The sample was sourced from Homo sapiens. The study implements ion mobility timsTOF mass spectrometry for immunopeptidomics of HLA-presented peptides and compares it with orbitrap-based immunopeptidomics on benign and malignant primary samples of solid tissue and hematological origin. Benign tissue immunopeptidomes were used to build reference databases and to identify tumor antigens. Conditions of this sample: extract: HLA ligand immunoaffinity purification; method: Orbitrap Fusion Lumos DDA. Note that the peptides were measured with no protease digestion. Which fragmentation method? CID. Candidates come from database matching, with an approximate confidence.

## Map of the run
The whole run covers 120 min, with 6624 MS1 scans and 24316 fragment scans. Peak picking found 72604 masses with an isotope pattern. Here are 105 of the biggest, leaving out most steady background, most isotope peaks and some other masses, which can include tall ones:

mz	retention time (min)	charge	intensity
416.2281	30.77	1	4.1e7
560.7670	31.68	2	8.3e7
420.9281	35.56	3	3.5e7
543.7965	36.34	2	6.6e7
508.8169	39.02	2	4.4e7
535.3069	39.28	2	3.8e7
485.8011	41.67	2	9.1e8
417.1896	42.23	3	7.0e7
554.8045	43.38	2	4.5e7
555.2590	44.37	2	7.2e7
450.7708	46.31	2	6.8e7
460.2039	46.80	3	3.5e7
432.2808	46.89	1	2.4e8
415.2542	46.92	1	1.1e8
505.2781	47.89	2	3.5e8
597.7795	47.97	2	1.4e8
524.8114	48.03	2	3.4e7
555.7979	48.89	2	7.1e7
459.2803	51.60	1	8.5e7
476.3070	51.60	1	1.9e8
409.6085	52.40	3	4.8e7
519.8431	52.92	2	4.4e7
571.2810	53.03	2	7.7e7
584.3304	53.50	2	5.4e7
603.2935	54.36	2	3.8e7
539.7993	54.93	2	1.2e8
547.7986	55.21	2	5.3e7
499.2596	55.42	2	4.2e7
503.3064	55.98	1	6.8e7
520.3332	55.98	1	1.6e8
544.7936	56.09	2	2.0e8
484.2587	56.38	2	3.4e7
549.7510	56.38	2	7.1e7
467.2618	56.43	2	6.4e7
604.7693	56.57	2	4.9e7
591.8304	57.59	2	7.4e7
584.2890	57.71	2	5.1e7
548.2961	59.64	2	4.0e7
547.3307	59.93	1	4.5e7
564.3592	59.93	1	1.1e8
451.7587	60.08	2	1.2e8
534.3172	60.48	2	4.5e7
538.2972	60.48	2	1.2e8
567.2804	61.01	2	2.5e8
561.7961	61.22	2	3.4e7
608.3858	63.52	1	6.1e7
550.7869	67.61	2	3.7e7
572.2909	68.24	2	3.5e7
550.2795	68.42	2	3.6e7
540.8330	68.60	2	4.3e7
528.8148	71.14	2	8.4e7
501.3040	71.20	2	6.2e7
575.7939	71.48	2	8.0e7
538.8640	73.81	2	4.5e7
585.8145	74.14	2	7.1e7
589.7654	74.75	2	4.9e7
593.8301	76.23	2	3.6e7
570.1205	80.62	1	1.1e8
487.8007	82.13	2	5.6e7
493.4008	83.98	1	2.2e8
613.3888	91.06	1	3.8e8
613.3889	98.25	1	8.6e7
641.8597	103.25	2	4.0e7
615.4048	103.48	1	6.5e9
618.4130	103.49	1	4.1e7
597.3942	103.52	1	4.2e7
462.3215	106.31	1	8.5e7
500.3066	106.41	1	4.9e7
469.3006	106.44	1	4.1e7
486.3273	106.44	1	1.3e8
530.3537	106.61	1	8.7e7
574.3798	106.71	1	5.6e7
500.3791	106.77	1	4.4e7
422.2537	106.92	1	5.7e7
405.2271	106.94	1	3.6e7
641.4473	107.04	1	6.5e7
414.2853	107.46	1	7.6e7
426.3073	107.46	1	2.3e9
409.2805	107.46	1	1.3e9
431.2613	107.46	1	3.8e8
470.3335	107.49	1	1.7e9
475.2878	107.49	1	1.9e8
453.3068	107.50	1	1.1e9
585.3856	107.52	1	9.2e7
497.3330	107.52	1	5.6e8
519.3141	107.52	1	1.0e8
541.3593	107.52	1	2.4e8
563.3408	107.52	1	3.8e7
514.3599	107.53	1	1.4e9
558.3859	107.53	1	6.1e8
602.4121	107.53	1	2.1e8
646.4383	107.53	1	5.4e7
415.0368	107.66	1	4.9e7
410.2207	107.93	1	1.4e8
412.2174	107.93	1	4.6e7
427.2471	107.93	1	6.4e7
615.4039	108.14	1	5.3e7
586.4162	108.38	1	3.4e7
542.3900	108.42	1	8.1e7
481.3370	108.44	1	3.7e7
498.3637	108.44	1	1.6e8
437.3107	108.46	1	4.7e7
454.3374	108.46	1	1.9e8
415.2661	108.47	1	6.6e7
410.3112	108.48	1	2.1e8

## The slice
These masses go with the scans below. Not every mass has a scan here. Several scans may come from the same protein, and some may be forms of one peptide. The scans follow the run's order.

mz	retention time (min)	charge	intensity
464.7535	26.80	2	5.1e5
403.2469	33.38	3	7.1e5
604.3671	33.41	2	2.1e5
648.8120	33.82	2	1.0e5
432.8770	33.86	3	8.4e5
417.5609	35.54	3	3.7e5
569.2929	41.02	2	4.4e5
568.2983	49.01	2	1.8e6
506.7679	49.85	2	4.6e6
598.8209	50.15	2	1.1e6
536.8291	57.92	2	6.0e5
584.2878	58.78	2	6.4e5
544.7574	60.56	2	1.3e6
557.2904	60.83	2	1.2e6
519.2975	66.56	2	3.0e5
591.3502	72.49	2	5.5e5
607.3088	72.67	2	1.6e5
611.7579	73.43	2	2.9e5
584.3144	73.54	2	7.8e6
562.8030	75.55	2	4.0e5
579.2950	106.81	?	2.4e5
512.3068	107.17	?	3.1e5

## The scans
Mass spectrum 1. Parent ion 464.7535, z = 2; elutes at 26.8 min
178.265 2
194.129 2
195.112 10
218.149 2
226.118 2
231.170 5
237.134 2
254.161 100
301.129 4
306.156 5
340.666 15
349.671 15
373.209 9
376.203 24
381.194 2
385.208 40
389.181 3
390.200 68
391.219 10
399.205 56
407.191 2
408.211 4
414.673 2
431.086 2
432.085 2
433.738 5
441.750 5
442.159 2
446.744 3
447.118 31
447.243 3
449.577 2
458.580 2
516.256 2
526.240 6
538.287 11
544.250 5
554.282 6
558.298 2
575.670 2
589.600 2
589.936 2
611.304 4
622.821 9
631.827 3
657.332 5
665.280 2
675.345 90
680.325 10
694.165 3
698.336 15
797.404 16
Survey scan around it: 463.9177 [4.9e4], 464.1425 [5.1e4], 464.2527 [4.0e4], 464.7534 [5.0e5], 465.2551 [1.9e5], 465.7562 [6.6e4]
Assignment: RPHYGSVL (98%)
Source protein: Ras GTPase-activating-like protein IQGAP1 (IQGAP1, P46940)
Matched peaks: {"231.170": "y2 +VL", "538.287": "y5 +YGS", "675.345": "y6 +H", "254.161": "b2 +RP", "391.219": "b3 +H", "554.282": "b4 +Y", "611.304": "b5 +G", "306.156": "b5 2+", "698.336": "b6 +S", "349.671": "b6 2+", "797.404": "b7 +V", "399.205": "b7 2+", "657.332": "y6-H2O", "237.134": "b2-NH3", "373.209": "b3-H2O", "680.325": "b6-H2O", "340.666": "b6-H2O 2+", "390.200": "b7-H2O 2+", "301.129": "internal HY", "407.191": "internal YGSV"}

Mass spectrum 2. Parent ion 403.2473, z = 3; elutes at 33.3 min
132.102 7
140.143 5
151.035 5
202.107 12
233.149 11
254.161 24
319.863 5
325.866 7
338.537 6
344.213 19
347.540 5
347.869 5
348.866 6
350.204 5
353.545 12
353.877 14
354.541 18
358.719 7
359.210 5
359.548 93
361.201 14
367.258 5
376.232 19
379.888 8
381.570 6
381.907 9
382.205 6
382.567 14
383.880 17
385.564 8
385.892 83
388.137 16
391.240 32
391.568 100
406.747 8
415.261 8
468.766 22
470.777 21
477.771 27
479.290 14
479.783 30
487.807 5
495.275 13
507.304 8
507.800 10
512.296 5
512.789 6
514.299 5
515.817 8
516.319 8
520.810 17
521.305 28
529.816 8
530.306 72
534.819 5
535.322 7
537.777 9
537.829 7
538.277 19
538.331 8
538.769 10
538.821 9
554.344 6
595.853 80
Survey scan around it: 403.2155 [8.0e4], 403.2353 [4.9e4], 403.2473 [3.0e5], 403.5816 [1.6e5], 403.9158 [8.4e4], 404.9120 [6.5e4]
Assignment: QPRPVRIQTL (85%); alternatively something else (15%)
Source protein: Zinc finger and BTB domain-containing protein 20 (ZBTB20, Q9HC78)
Matched peaks: {"132.102": "y1 +L", "233.149": "y2 +T", "361.201": "y3 +Q", "538.821": "b9 2+", "358.719": "b6-H2O 2+", "359.210": "b6-NH3 2+", "415.261": "b7-H2O 2+", "479.290": "b8-H2O 2+", "479.783": "b8-NH3 2+", "529.816": "b9-H2O 2+", "530.306": "b9-NH3 2+"}

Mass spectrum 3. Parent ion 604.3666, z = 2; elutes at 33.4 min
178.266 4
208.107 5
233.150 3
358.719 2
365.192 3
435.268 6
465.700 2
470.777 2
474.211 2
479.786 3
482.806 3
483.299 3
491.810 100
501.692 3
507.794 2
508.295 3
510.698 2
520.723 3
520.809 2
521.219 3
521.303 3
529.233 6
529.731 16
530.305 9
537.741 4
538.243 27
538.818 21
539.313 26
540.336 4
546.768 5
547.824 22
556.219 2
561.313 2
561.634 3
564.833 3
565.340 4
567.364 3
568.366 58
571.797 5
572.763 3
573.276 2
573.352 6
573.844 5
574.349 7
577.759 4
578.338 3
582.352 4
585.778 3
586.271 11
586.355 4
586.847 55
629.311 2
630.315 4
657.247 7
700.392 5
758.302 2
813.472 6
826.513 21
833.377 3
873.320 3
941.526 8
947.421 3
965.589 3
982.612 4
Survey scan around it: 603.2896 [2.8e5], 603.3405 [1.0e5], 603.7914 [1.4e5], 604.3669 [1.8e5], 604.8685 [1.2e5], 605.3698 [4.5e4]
Assignment: QPRPVRIQTL (99%)
Source protein: Zinc finger and BTB domain-containing protein 20 (ZBTB20, Q9HC78)
Matched peaks: {"233.150": "y2 +TL", "826.513": "y7", "982.612": "y8 +R", "491.810": "y8 2+", "540.336": "y9 2+ +P", "578.338": "b5", "538.818": "b9 2+", "965.589": "y8-NH3", "482.806": "y8-H2O 2+", "483.299": "y8-NH3 2+", "208.107": "b2-H2O", "365.192": "b3-NH3", "561.313": "b5-NH3", "358.719": "b6-H2O 2+", "479.786": "b8-NH3 2+", "530.305": "b9-NH3 2+"}

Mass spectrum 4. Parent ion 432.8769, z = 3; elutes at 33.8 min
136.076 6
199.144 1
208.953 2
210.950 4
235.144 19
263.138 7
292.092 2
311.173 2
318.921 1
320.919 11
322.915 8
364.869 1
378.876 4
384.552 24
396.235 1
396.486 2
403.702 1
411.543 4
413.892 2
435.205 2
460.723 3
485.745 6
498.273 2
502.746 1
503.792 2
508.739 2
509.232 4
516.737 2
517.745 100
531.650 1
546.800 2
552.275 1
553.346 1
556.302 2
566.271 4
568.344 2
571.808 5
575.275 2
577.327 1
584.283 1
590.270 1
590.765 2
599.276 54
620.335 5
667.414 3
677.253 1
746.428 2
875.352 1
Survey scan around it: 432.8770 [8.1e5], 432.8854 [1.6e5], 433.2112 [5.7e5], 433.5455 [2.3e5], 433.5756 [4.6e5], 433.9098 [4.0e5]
Assignment: VYNNSRM[Oxidation]LHF (99%)
Source protein: Ataxin-2-like protein (ATXN2L, Q8WWM7)
Matched peaks: {"403.702": "y6 2+", "460.723": "y7 2+ +N", "517.745": "y8 2+ +N", "599.276": "y9 2+ +Y", "263.138": "b2 +VY", "566.271": "b9 2+", "485.745": "y8-CH4SO 2+", "508.739": "y8-H2O 2+", "509.232": "y8-NH3 2+", "590.270": "y9-H2O 2+", "590.765": "y9-NH3 2+", "235.144": "a2", "411.543": "prec-CH4SO 3+", "136.076": "Imm-Y"}

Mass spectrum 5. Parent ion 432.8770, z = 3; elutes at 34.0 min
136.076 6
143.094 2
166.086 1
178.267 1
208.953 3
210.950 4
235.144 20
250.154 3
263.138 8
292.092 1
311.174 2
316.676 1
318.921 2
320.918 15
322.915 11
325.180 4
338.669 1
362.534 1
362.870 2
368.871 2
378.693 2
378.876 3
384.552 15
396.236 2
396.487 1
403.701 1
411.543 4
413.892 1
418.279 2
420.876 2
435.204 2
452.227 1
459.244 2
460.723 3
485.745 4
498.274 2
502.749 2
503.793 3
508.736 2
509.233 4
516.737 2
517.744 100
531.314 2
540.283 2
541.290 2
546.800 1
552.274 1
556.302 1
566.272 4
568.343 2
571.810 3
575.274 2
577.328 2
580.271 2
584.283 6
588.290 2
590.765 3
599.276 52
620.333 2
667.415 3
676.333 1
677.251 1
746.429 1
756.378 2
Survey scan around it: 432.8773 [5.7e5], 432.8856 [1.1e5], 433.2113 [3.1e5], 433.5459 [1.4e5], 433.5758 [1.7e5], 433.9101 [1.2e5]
Same precursor as scan 4 and at about the same time. Shared peaks include that scan's b2, b9 2+, y6 2+, y7 2+, y8 2+ and y9 2+.
Assignment: VYNNSRM[Oxidation]LHF (99%)
Source protein: Ataxin-2-like protein (ATXN2L, Q8WWM7)
Matched peaks: {"166.086": "y1 +F", "403.701": "y6 2+", "460.723": "y7 2+ +N", "517.744": "y8 2+ +N", "599.276": "y9 2+ +Y", "263.138": "b2 +VY", "566.272": "b9 2+", "485.745": "y8-CH4SO 2+", "508.736": "y8-H2O 2+", "509.233": "y8-NH3 2+", "590.765": "y9-NH3 2+", "235.144": "a2", "411.543": "prec-CH4SO 3+", "136.076": "Imm-Y"}
Another precursor seems to contribute: KYTFPAEHRF (3+, m/z 432.56): y3 459.244, b4 540.283, y4 588.290, y6 756.378

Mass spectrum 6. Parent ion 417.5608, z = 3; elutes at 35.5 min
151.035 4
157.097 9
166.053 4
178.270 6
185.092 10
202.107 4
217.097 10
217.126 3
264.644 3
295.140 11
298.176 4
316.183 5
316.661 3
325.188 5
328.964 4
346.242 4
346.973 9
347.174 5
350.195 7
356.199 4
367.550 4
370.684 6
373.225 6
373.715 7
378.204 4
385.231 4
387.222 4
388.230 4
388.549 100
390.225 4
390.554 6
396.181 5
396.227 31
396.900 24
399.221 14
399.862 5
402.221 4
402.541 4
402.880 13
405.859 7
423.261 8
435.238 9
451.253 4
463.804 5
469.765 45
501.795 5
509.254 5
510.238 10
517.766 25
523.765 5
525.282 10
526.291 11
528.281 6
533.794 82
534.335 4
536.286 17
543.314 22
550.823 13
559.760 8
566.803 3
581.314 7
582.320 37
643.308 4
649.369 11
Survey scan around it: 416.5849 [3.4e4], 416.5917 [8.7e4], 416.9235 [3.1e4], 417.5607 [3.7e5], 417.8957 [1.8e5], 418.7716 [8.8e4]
Assignment: SPQYRLRIAM[Oxidation] (99%)
Source protein: Ataxin-2-like protein (ATXN2L, Q8WWM7)
Matched peaks: {"166.053": "y1 +M[Oxidation]", "388.230": "y6 2+", "469.765": "y7 2+ +Y", "533.794": "y8 2+ +Q", "356.199": "y8 3+", "582.320": "y9 2+ +P", "388.549": "y9 3+", "185.092": "b2 +SP", "316.661": "b5 2+ +QYR", "451.253": "b7 2+ +LR", "543.314": "b9 2+ +IA", "501.795": "y8-CH4SO 2+", "525.282": "y8-NH3 2+", "295.140": "b3-H2O", "157.097": "a2", "396.227": "prec-CH4SO 3+"}

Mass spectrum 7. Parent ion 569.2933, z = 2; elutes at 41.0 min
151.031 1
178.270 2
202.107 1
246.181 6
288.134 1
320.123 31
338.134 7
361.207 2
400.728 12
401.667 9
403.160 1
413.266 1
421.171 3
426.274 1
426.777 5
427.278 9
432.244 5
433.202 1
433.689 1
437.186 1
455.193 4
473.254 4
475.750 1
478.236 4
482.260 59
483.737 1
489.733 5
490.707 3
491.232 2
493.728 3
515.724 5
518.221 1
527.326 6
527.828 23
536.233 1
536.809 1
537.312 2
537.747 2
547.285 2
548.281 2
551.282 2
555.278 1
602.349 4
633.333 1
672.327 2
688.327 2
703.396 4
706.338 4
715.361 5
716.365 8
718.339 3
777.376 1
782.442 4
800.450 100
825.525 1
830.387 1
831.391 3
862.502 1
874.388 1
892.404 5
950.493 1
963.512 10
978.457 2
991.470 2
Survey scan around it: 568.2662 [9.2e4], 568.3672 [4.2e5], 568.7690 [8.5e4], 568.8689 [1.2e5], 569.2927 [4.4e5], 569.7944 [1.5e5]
Assignment: SSYPTGLADVK (99%)
Source protein: Pro-adrenomedullin (ADM, P35318)
Matched peaks: {"246.181": "y2 +VK", "361.207": "y3 +D", "432.244": "y4 +A", "602.349": "y6 +GL", "703.396": "y7 +T", "800.450": "y8 +P", "400.728": "y8 2+", "963.512": "y9 +Y", "482.260": "y9 2+", "338.134": "b3 +SSY", "536.233": "b5 +PT", "706.338": "b7 +GL", "777.376": "b8 +A", "892.404": "b9 +D", "991.470": "b10 +V", "782.442": "y8-H2O", "473.254": "y9-H2O 2+", "320.123": "b3-H2O", "518.221": "b5-H2O", "688.327": "b7-H2O", "874.388": "b9-H2O", "555.278": "internal PTGLAD"}

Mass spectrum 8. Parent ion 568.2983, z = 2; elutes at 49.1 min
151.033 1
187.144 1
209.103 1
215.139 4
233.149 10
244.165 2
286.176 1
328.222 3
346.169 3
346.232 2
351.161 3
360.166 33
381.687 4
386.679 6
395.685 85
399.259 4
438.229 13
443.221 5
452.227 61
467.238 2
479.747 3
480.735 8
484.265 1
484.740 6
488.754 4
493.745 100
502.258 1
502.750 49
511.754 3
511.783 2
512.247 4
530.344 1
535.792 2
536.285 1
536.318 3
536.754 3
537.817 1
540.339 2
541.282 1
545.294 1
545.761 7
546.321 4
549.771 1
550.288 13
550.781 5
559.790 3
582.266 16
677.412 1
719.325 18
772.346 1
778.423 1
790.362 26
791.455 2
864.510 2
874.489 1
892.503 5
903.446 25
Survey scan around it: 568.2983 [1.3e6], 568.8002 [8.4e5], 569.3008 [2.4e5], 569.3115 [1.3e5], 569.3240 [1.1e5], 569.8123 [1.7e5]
Assignment: RYFDHALTL (99%)
Source protein: Protein FAM91A1 (FAM91A1, Q658Y4)
Matched peaks: {"233.149": "y2 +TL", "346.232": "y3 +L", "467.238": "b3 +RYF", "582.266": "b4 +D", "719.325": "b5 +H", "360.166": "b5 2+", "790.362": "b6 +A", "395.685": "b6 2+", "903.446": "b7 +L", "452.227": "b7 2+", "502.750": "b8 2+ +T", "215.139": "y2-H2O", "328.222": "y3-H2O", "399.259": "y4-H2O", "536.318": "y5-H2O", "351.161": "b5-H2O 2+", "772.346": "b6-H2O", "386.679": "b6-H2O 2+", "443.221": "b7-H2O 2+", "493.745": "b8-H2O 2+", "559.790": "prec-NH3 2+", "209.103": "internal HA", "286.176": "internal ALT"}
Another precursor seems to contribute: RILFFNTPK (2+, m/z 568.33): y2 244.165, b4 530.344, b5 677.412, b6 791.455, b7 892.503

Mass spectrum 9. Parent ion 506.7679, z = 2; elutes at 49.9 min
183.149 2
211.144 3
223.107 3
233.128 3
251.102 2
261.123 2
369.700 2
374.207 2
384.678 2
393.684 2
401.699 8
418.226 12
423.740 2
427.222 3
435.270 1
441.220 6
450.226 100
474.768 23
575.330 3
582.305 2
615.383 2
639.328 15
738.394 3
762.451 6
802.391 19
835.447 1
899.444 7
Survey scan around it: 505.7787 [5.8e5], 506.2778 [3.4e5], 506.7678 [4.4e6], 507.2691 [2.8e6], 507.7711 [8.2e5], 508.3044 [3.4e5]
Assignment: IPYGM[Oxidation]RFI (99%)
Source protein: Ras GTPase-activating-like protein IQGAP1 (IQGAP1, P46940)
Matched peaks: {"435.270": "y3 +RFI", "582.305": "y4 +M[Oxidation]", "639.328": "y5 +G", "802.391": "y6 +Y", "401.699": "y6 2+", "899.444": "y7 +P", "450.226": "y7 2+", "211.144": "b2 +IP", "374.207": "b3 +Y", "441.220": "b7 2+", "575.330": "y5-CH4SO", "738.394": "y6-CH4SO", "369.700": "y6-CH4SO 2+", "835.447": "y7-CH4SO", "418.226": "y7-CH4SO 2+", "183.149": "a2", "474.768": "prec-CH4SO 2+", "233.128": "internal PY-CO", "261.123": "internal PY"}

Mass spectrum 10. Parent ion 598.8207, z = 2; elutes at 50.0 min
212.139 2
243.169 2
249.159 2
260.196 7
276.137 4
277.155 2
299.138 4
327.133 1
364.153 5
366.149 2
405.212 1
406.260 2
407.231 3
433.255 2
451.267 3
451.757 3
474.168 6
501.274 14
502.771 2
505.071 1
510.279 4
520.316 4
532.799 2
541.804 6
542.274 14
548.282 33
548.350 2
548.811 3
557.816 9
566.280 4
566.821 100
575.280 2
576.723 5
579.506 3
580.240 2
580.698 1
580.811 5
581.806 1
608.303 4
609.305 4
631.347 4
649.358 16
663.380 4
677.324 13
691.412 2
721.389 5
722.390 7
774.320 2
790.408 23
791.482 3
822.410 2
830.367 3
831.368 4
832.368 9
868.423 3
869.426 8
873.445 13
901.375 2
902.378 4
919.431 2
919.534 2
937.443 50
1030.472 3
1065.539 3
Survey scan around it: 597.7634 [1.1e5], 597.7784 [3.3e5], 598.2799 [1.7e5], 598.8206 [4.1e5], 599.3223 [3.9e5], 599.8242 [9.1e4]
Assignment: RYLDELM[Oxidation]KL (99%)
Source protein: Ras GTPase-activating-like protein IQGAP1 (IQGAP1, P46940)
Matched peaks: {"260.196": "y2 +KL", "407.231": "y3 +M[Oxidation]", "520.316": "y4 +L", "649.358": "y5 +E", "433.255": "b3 +RYL", "548.282": "b4 +D", "677.324": "b5 +E", "790.408": "b6 +L", "937.443": "b7 +M[Oxidation]", "1065.539": "b8 +K", "243.169": "y2-NH3", "631.347": "y5-H2O", "873.445": "b7-CH4SO", "919.431": "b7-H2O", "566.821": "prec-CH4SO 2+"}
Another precursor seems to contribute: YYM[Oxidation]IGEQKF (2+, m/z 597.78): b2 327.133, b3 474.168, y5 608.303, y6 721.389, y7 868.423, b7 901.375

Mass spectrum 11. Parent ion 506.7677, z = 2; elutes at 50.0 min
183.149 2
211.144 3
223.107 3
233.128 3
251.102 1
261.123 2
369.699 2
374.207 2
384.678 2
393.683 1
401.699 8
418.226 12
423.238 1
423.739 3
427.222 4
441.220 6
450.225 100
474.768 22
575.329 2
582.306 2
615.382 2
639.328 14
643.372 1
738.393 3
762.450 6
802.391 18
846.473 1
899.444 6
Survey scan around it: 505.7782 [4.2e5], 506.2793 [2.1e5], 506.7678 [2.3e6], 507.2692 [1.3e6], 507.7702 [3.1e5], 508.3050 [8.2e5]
Same precursor as scan 9 and at about the same time. The peaks in common include that scan's b3, b7 2+, y4, y5, y6, y6 2+, y7 and y7 2+.
Assignment: IPYGM[Oxidation]RFI (99%)
Source protein: Ras GTPase-activating-like protein IQGAP1 (IQGAP1, P46940)
Matched peaks: {"582.306": "y4", "639.328": "y5 +G", "802.391": "y6 +Y", "401.699": "y6 2+", "899.444": "y7 +P", "450.225": "y7 2+", "211.144": "b2 +IP", "374.207": "b3 +Y", "441.220": "b7 2+", "575.329": "y5-CH4SO", "738.393": "y6-CH4SO", "369.699": "y6-CH4SO 2+", "418.226": "y7-CH4SO 2+", "183.149": "a2", "474.768": "prec-CH4SO 2+", "233.128": "internal PY-CO", "261.123": "internal PY"}

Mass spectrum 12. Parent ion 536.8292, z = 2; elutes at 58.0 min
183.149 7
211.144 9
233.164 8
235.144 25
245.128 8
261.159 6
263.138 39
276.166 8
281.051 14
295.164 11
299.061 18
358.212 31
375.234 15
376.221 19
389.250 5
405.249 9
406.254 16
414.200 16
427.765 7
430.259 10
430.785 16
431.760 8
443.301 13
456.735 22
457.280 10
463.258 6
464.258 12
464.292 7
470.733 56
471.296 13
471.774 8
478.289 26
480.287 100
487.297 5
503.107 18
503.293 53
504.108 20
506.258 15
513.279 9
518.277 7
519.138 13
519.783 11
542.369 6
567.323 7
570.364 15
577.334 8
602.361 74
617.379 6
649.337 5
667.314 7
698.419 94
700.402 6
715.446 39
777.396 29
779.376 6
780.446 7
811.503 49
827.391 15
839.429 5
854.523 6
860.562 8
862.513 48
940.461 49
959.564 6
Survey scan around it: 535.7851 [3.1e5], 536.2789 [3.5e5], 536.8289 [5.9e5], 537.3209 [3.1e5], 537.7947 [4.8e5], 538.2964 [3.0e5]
Assignment: LPFLVQRTV (99%)
Source protein: Activin receptor type-1-like (ACVRL1, P37023) (or a close relative)
Matched peaks: {"375.234": "y3 +RTV", "503.293": "y4 +Q", "602.361": "y5 +V", "715.446": "y6 +L", "862.513": "y7 +F", "431.760": "y7 2+", "959.564": "y8 +P", "480.287": "y8 2+", "211.144": "b2 +LP", "358.212": "b3 +F", "471.296": "b4 +L", "570.364": "b5 +V", "698.419": "b6 +Q", "854.523": "b7 +R", "427.765": "b7 2+", "478.289": "b8 2+ +T", "471.774": "y8-NH3 2+", "183.149": "a2", "443.301": "a4", "542.369": "a5", "233.164": "internal FL-CO", "245.128": "internal PF", "261.159": "internal FL", "457.280": "internal PFLV"}

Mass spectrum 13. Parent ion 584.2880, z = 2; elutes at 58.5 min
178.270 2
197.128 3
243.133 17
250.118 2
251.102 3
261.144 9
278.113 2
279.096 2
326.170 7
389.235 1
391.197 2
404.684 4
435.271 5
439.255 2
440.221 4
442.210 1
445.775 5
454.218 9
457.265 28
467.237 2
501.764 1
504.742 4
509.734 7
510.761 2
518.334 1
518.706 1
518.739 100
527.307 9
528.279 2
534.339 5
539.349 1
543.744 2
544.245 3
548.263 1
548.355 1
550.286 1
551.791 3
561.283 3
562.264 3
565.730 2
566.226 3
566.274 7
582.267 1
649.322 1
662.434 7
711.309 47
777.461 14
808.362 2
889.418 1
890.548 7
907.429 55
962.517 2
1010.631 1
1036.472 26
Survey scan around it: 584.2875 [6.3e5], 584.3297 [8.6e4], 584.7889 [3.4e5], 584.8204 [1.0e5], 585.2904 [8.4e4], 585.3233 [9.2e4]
Assignment: no peptide assigned

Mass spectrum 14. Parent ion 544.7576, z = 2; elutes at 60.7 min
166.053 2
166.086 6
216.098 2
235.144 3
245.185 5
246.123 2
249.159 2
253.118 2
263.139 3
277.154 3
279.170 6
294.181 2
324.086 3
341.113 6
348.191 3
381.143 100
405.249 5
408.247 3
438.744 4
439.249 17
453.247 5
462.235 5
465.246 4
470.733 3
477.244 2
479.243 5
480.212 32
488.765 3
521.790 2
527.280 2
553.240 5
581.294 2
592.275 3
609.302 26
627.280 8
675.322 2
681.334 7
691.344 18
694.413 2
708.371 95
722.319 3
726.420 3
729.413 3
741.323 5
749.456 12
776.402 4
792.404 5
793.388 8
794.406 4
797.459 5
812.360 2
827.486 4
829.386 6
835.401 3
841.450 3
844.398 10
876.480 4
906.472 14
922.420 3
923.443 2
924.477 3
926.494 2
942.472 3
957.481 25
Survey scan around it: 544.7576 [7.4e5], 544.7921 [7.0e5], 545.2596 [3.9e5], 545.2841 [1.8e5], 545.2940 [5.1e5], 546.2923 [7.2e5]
Assignment: AYLNFVSQM[Oxidation] (99%)
Source protein: Protein EFR3 homolog A (EFR3A, Q14156)
Matched peaks: {"166.053": "y1 +M[Oxidation]", "381.143": "y3 +SQ", "480.212": "y4 +V", "627.280": "y5 +F", "741.323": "y6 +N", "348.191": "b3 +AYL", "462.235": "b4 +N", "609.302": "b5 +F", "708.371": "b6 +V", "592.275": "b5-NH3", "691.344": "b6-NH3", "216.098": "internal SQ", "249.159": "internal YL-CO", "277.154": "internal YL"}
Another precursor seems to contribute: KYGQGFYLI (2+, m/z 544.79): y2 245.185, y3 408.247, b4 477.244, b6 681.334, b7 844.398, b8 957.481

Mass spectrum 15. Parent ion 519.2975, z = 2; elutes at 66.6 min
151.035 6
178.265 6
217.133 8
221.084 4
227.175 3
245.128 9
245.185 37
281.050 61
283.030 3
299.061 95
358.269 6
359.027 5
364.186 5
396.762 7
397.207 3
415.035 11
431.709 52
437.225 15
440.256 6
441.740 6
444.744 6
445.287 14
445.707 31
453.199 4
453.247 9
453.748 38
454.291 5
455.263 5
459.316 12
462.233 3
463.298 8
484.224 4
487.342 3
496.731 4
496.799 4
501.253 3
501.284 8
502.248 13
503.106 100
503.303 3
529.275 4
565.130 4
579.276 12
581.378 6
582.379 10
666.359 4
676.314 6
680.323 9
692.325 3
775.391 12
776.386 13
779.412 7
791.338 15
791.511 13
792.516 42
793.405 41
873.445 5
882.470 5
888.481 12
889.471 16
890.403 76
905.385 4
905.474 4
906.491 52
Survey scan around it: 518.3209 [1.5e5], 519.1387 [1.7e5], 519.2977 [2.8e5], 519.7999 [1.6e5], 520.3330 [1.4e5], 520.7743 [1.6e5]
Assignment: VYTTNTILL (99%)
Source protein: Desmocollin-2 (DSC2, Q02487)
Matched peaks: {"245.185": "y2 +LL", "358.269": "y3 +I", "459.316": "y4 +T", "364.186": "b3 +VYT", "579.276": "b5 +TN", "680.323": "b6 +T", "793.405": "b7 +I", "906.491": "b8 +L", "227.175": "y2-H2O", "245.128": "b2-H2O", "775.391": "b7-H2O", "776.386": "b7-NH3", "888.481": "b8-H2O", "889.471": "b8-NH3"}

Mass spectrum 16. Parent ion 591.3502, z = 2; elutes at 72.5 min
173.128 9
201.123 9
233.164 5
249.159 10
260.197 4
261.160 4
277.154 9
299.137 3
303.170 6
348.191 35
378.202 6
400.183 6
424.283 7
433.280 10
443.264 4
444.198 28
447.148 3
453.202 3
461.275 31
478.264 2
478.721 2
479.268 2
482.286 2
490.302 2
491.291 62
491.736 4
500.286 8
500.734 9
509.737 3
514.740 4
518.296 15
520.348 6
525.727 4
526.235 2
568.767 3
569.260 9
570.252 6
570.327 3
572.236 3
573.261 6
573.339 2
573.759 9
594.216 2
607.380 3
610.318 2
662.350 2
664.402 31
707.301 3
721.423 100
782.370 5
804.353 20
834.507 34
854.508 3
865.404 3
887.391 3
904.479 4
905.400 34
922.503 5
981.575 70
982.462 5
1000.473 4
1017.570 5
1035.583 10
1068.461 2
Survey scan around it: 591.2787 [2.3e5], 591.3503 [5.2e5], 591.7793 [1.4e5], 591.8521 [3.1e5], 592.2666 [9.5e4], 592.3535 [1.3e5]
Assignment: SIFIGGSFILK (99%)
Source protein: Magnesium transporter NIPA2 (NIPA2, Q8N8Q9)
Matched peaks: {"260.197": "y2 +LK", "520.348": "y4 +FI", "607.380": "y5 +S", "664.402": "y6 +G", "721.423": "y7 +G", "834.507": "y8 +I", "981.575": "y9 +F", "491.291": "y9 2+", "201.123": "b2 +SI", "348.191": "b3 +F", "461.275": "b4 +I", "518.296": "b5 +G", "662.350": "b7 +GS", "922.503": "b9 +FI", "1035.583": "b10 +L", "482.286": "y9-H2O 2+", "443.264": "b4-H2O", "500.286": "b5-H2O", "1017.570": "b10-H2O", "173.128": "a2", "433.280": "a4", "490.302": "a5", "233.164": "internal IF-CO", "261.160": "internal IF"}

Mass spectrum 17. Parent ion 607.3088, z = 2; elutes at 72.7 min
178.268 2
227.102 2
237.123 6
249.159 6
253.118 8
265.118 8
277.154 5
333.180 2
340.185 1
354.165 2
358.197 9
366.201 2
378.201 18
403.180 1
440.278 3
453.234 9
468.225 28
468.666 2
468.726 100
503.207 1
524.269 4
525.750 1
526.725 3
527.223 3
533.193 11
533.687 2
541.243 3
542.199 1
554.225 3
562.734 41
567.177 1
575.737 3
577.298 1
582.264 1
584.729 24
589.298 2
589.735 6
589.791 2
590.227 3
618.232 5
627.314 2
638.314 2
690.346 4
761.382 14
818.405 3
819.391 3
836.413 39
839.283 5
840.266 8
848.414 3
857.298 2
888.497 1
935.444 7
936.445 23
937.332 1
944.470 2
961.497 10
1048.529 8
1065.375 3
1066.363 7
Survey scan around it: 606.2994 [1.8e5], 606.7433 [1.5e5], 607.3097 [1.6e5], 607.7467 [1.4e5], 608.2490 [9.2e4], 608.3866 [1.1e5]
Assignment: TYLPTNASLSF (99%)
Source protein: Receptor tyrosine-protein kinase erbB-2 (ERBB2, P04626)
Matched peaks: {"253.118": "y2 +SF", "366.201": "y3 +L", "453.234": "y4 +S", "524.269": "y5 +A", "638.314": "y6 +N", "836.413": "y8 +PT", "265.118": "b2 +TY", "378.201": "b3 +L", "690.346": "b6 +PTN", "761.382": "b7 +A", "848.414": "b8 +S", "961.497": "b9 +L", "1048.529": "b10 +S", "818.405": "y8-H2O", "819.391": "y8-NH3", "944.470": "b9-NH3", "237.123": "a2"}

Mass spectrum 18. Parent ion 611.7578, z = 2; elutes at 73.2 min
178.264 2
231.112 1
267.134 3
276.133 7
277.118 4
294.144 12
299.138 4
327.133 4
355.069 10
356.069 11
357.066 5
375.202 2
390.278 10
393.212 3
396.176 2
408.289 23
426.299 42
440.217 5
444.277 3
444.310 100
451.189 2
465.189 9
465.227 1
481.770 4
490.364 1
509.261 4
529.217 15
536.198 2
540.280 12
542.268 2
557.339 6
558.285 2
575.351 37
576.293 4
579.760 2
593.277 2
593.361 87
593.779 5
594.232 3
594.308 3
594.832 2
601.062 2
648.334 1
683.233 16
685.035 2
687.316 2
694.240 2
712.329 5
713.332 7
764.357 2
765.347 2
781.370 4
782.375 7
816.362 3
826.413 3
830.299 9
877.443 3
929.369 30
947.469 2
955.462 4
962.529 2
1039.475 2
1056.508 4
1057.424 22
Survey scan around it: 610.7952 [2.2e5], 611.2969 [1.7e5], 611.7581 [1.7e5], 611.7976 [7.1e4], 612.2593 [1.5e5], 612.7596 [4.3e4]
Assignment: DYQEM[Oxidation]FVQF (99%)
Source protein: Anoctamin-8 (ANO8, Q9HCE9)
Matched peaks: {"294.144": "y2 +QF", "393.212": "y3 +V", "540.280": "y4 +F", "687.316": "y5 +M[Oxidation]", "816.362": "y6 +E", "536.198": "b4", "683.233": "b5 +M[Oxidation]", "830.299": "b6 +F", "929.369": "b7 +V", "1057.424": "b8 +Q", "276.133": "y2-H2O", "277.118": "y2-NH3", "375.202": "y3-H2O", "579.760": "prec-CH4SO 2+"}
Another precursor seems to contribute: YYITGNLETF (2+, m/z 610.79): y2 267.134, b2 327.133, y3 396.176, b3 440.217, y4 509.261, b6 712.329, y7 781.370

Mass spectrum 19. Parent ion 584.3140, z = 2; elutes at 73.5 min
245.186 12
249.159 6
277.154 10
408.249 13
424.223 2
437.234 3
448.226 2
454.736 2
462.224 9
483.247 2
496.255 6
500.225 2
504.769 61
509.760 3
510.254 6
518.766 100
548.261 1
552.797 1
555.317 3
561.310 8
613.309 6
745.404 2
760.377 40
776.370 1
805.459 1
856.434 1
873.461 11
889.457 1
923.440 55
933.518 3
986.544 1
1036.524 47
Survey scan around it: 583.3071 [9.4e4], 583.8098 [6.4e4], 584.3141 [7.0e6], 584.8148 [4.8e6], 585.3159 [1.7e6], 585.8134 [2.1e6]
Assignment: AYQHLFYLL (99%)
Source protein: Ras GTPase-activating-like protein IQGAP1 (IQGAP1, P46940) (or a close relative)
Matched peaks: {"245.186": "y2 +LL", "408.249": "y3 +Y", "555.317": "y4 +F", "805.459": "y6 +HL", "933.518": "y7 +Q", "500.225": "b4", "613.309": "b5 +L", "760.377": "b6 +F", "923.440": "b7 +Y", "462.224": "b7 2+", "1036.524": "b8 +L", "518.766": "b8 2+", "509.760": "b8-H2O 2+", "510.254": "b8-NH3 2+", "249.159": "internal YL-CO", "277.154": "internal YL", "424.223": "internal LFY"}

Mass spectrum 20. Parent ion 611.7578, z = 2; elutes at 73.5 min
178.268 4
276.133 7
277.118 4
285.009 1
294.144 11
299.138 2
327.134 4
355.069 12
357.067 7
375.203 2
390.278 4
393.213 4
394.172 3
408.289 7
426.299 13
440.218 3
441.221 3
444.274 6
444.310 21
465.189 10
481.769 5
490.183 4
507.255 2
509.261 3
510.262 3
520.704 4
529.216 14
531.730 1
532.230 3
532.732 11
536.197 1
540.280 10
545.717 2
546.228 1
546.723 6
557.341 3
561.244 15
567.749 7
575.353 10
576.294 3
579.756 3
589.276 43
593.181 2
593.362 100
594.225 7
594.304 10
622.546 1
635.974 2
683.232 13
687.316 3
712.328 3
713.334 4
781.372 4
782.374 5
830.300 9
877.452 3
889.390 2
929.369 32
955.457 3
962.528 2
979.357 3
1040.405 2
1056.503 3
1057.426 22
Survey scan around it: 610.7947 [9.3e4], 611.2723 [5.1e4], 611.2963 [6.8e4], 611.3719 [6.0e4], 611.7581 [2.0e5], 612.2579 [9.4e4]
The same precursor as scan 18 and at about the same time. Recurring here: that scan's b5, b6, b7, b8, y2, y3, y4 and y5.
Assignment: DYQEM[Oxidation]FVQF (99%)
Source protein: Anoctamin-8 (ANO8, Q9HCE9)
Matched peaks: {"294.144": "y2 +QF", "393.213": "y3 +V", "540.280": "y4 +F", "687.316": "y5 +M[Oxidation]", "536.197": "b4", "683.232": "b5 +M[Oxidation]", "830.300": "b6 +F", "929.369": "b7 +V", "1057.426": "b8 +Q", "276.133": "y2-H2O", "277.118": "y2-NH3", "375.203": "y3-H2O", "1040.405": "b8-NH3", "579.756": "prec-CH4SO 2+"}
Another precursor seems to contribute: YYITGNLETF (2+, m/z 610.79): b2 327.134, b3 440.218, y4 509.261, b6 712.328, y7 781.372

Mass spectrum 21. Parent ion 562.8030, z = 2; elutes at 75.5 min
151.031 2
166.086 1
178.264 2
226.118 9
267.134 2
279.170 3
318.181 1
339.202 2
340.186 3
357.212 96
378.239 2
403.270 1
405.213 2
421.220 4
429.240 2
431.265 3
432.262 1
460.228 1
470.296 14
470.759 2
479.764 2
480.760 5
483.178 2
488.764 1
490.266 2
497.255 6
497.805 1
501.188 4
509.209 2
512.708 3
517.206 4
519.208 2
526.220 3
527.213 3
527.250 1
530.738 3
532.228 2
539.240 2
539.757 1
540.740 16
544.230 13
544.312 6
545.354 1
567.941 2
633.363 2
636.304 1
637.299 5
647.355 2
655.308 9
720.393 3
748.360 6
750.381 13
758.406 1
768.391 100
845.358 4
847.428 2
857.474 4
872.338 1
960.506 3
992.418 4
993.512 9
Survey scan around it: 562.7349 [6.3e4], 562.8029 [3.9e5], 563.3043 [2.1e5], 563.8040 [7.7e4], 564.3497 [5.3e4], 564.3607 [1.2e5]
Assignment: QYISYIPQI (99%)
Source protein: Ataxin-2-like protein (ATXN2L, Q8WWM7)
Matched peaks: {"357.212": "y3 +PQI", "470.296": "y4 +I", "633.363": "y5 +Y", "720.393": "y6 +S", "405.213": "b3 +QYI", "655.308": "b5 +SY", "768.391": "b6 +I", "339.202": "y3-H2O", "340.186": "y3-NH3", "637.299": "b5-H2O", "750.381": "b6-H2O", "847.428": "b7-H2O", "226.118": "internal PQ", "527.250": "internal YISY"}

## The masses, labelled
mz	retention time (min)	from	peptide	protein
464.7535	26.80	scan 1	RPHYGSVL	IQGAP1
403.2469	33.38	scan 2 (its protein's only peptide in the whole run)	QPRPVRIQTL	ZBTB20 (rests on one peptide)
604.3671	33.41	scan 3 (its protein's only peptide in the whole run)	QPRPVRIQTL	ZBTB20 (rests on one peptide)
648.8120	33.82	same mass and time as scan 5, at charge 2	VYNNSRM[Oxidation]LHF	ATXN2L
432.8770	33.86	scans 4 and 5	VYNNSRM[Oxidation]LHF	ATXN2L
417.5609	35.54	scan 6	SPQYRLRIAM[Oxidation]	ATXN2L
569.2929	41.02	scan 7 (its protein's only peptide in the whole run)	SSYPTGLADVK	ADM (rests on one peptide)
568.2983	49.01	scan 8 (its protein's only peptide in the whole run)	RYFDHALTL	FAM91A1 (rests on one peptide)
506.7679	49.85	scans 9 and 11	IPYGM[Oxidation]RFI	IQGAP1
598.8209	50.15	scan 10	RYLDELM[Oxidation]KL	IQGAP1
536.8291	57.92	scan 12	LPFLVQRTV	ACVRL1 (or a close relative)
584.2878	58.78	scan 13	unassigned	-
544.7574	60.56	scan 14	AYLNFVSQM[Oxidation]	EFR3A
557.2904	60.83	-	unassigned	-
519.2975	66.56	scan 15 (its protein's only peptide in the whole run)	VYTTNTILL	DSC2 (rests on one peptide)
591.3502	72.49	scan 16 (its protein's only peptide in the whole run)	SIFIGGSFILK	NIPA2 (rests on one peptide)
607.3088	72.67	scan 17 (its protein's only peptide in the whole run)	TYLPTNASLSF	ERBB2 (rests on one peptide)
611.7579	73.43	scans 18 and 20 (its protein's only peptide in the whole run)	DYQEM[Oxidation]FVQF	ANO8 (rests on one peptide)
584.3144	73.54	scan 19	AYQHLFYLL	IQGAP1 (or a close relative)
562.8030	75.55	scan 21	QYISYIPQI	ATXN2L
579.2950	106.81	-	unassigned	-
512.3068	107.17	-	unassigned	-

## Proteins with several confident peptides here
- Scans 1, 9, 10, 11 and 19: 4 peptides of Ras GTPase-activating-like protein IQGAP1 (IQGAP1, P46940). These scans cover residues 14-21, 496-504, 971-979 and 1156-1163 of its 1657 residues. 1 of the peptides could also come from a close relative.
- Scans 4, 5, 6 and 21: 3 peptides of Ataxin-2-like protein (ATXN2L, Q8WWM7). These scans cover residues 117-126, 306-315 and 709-717 of its 1075 residues.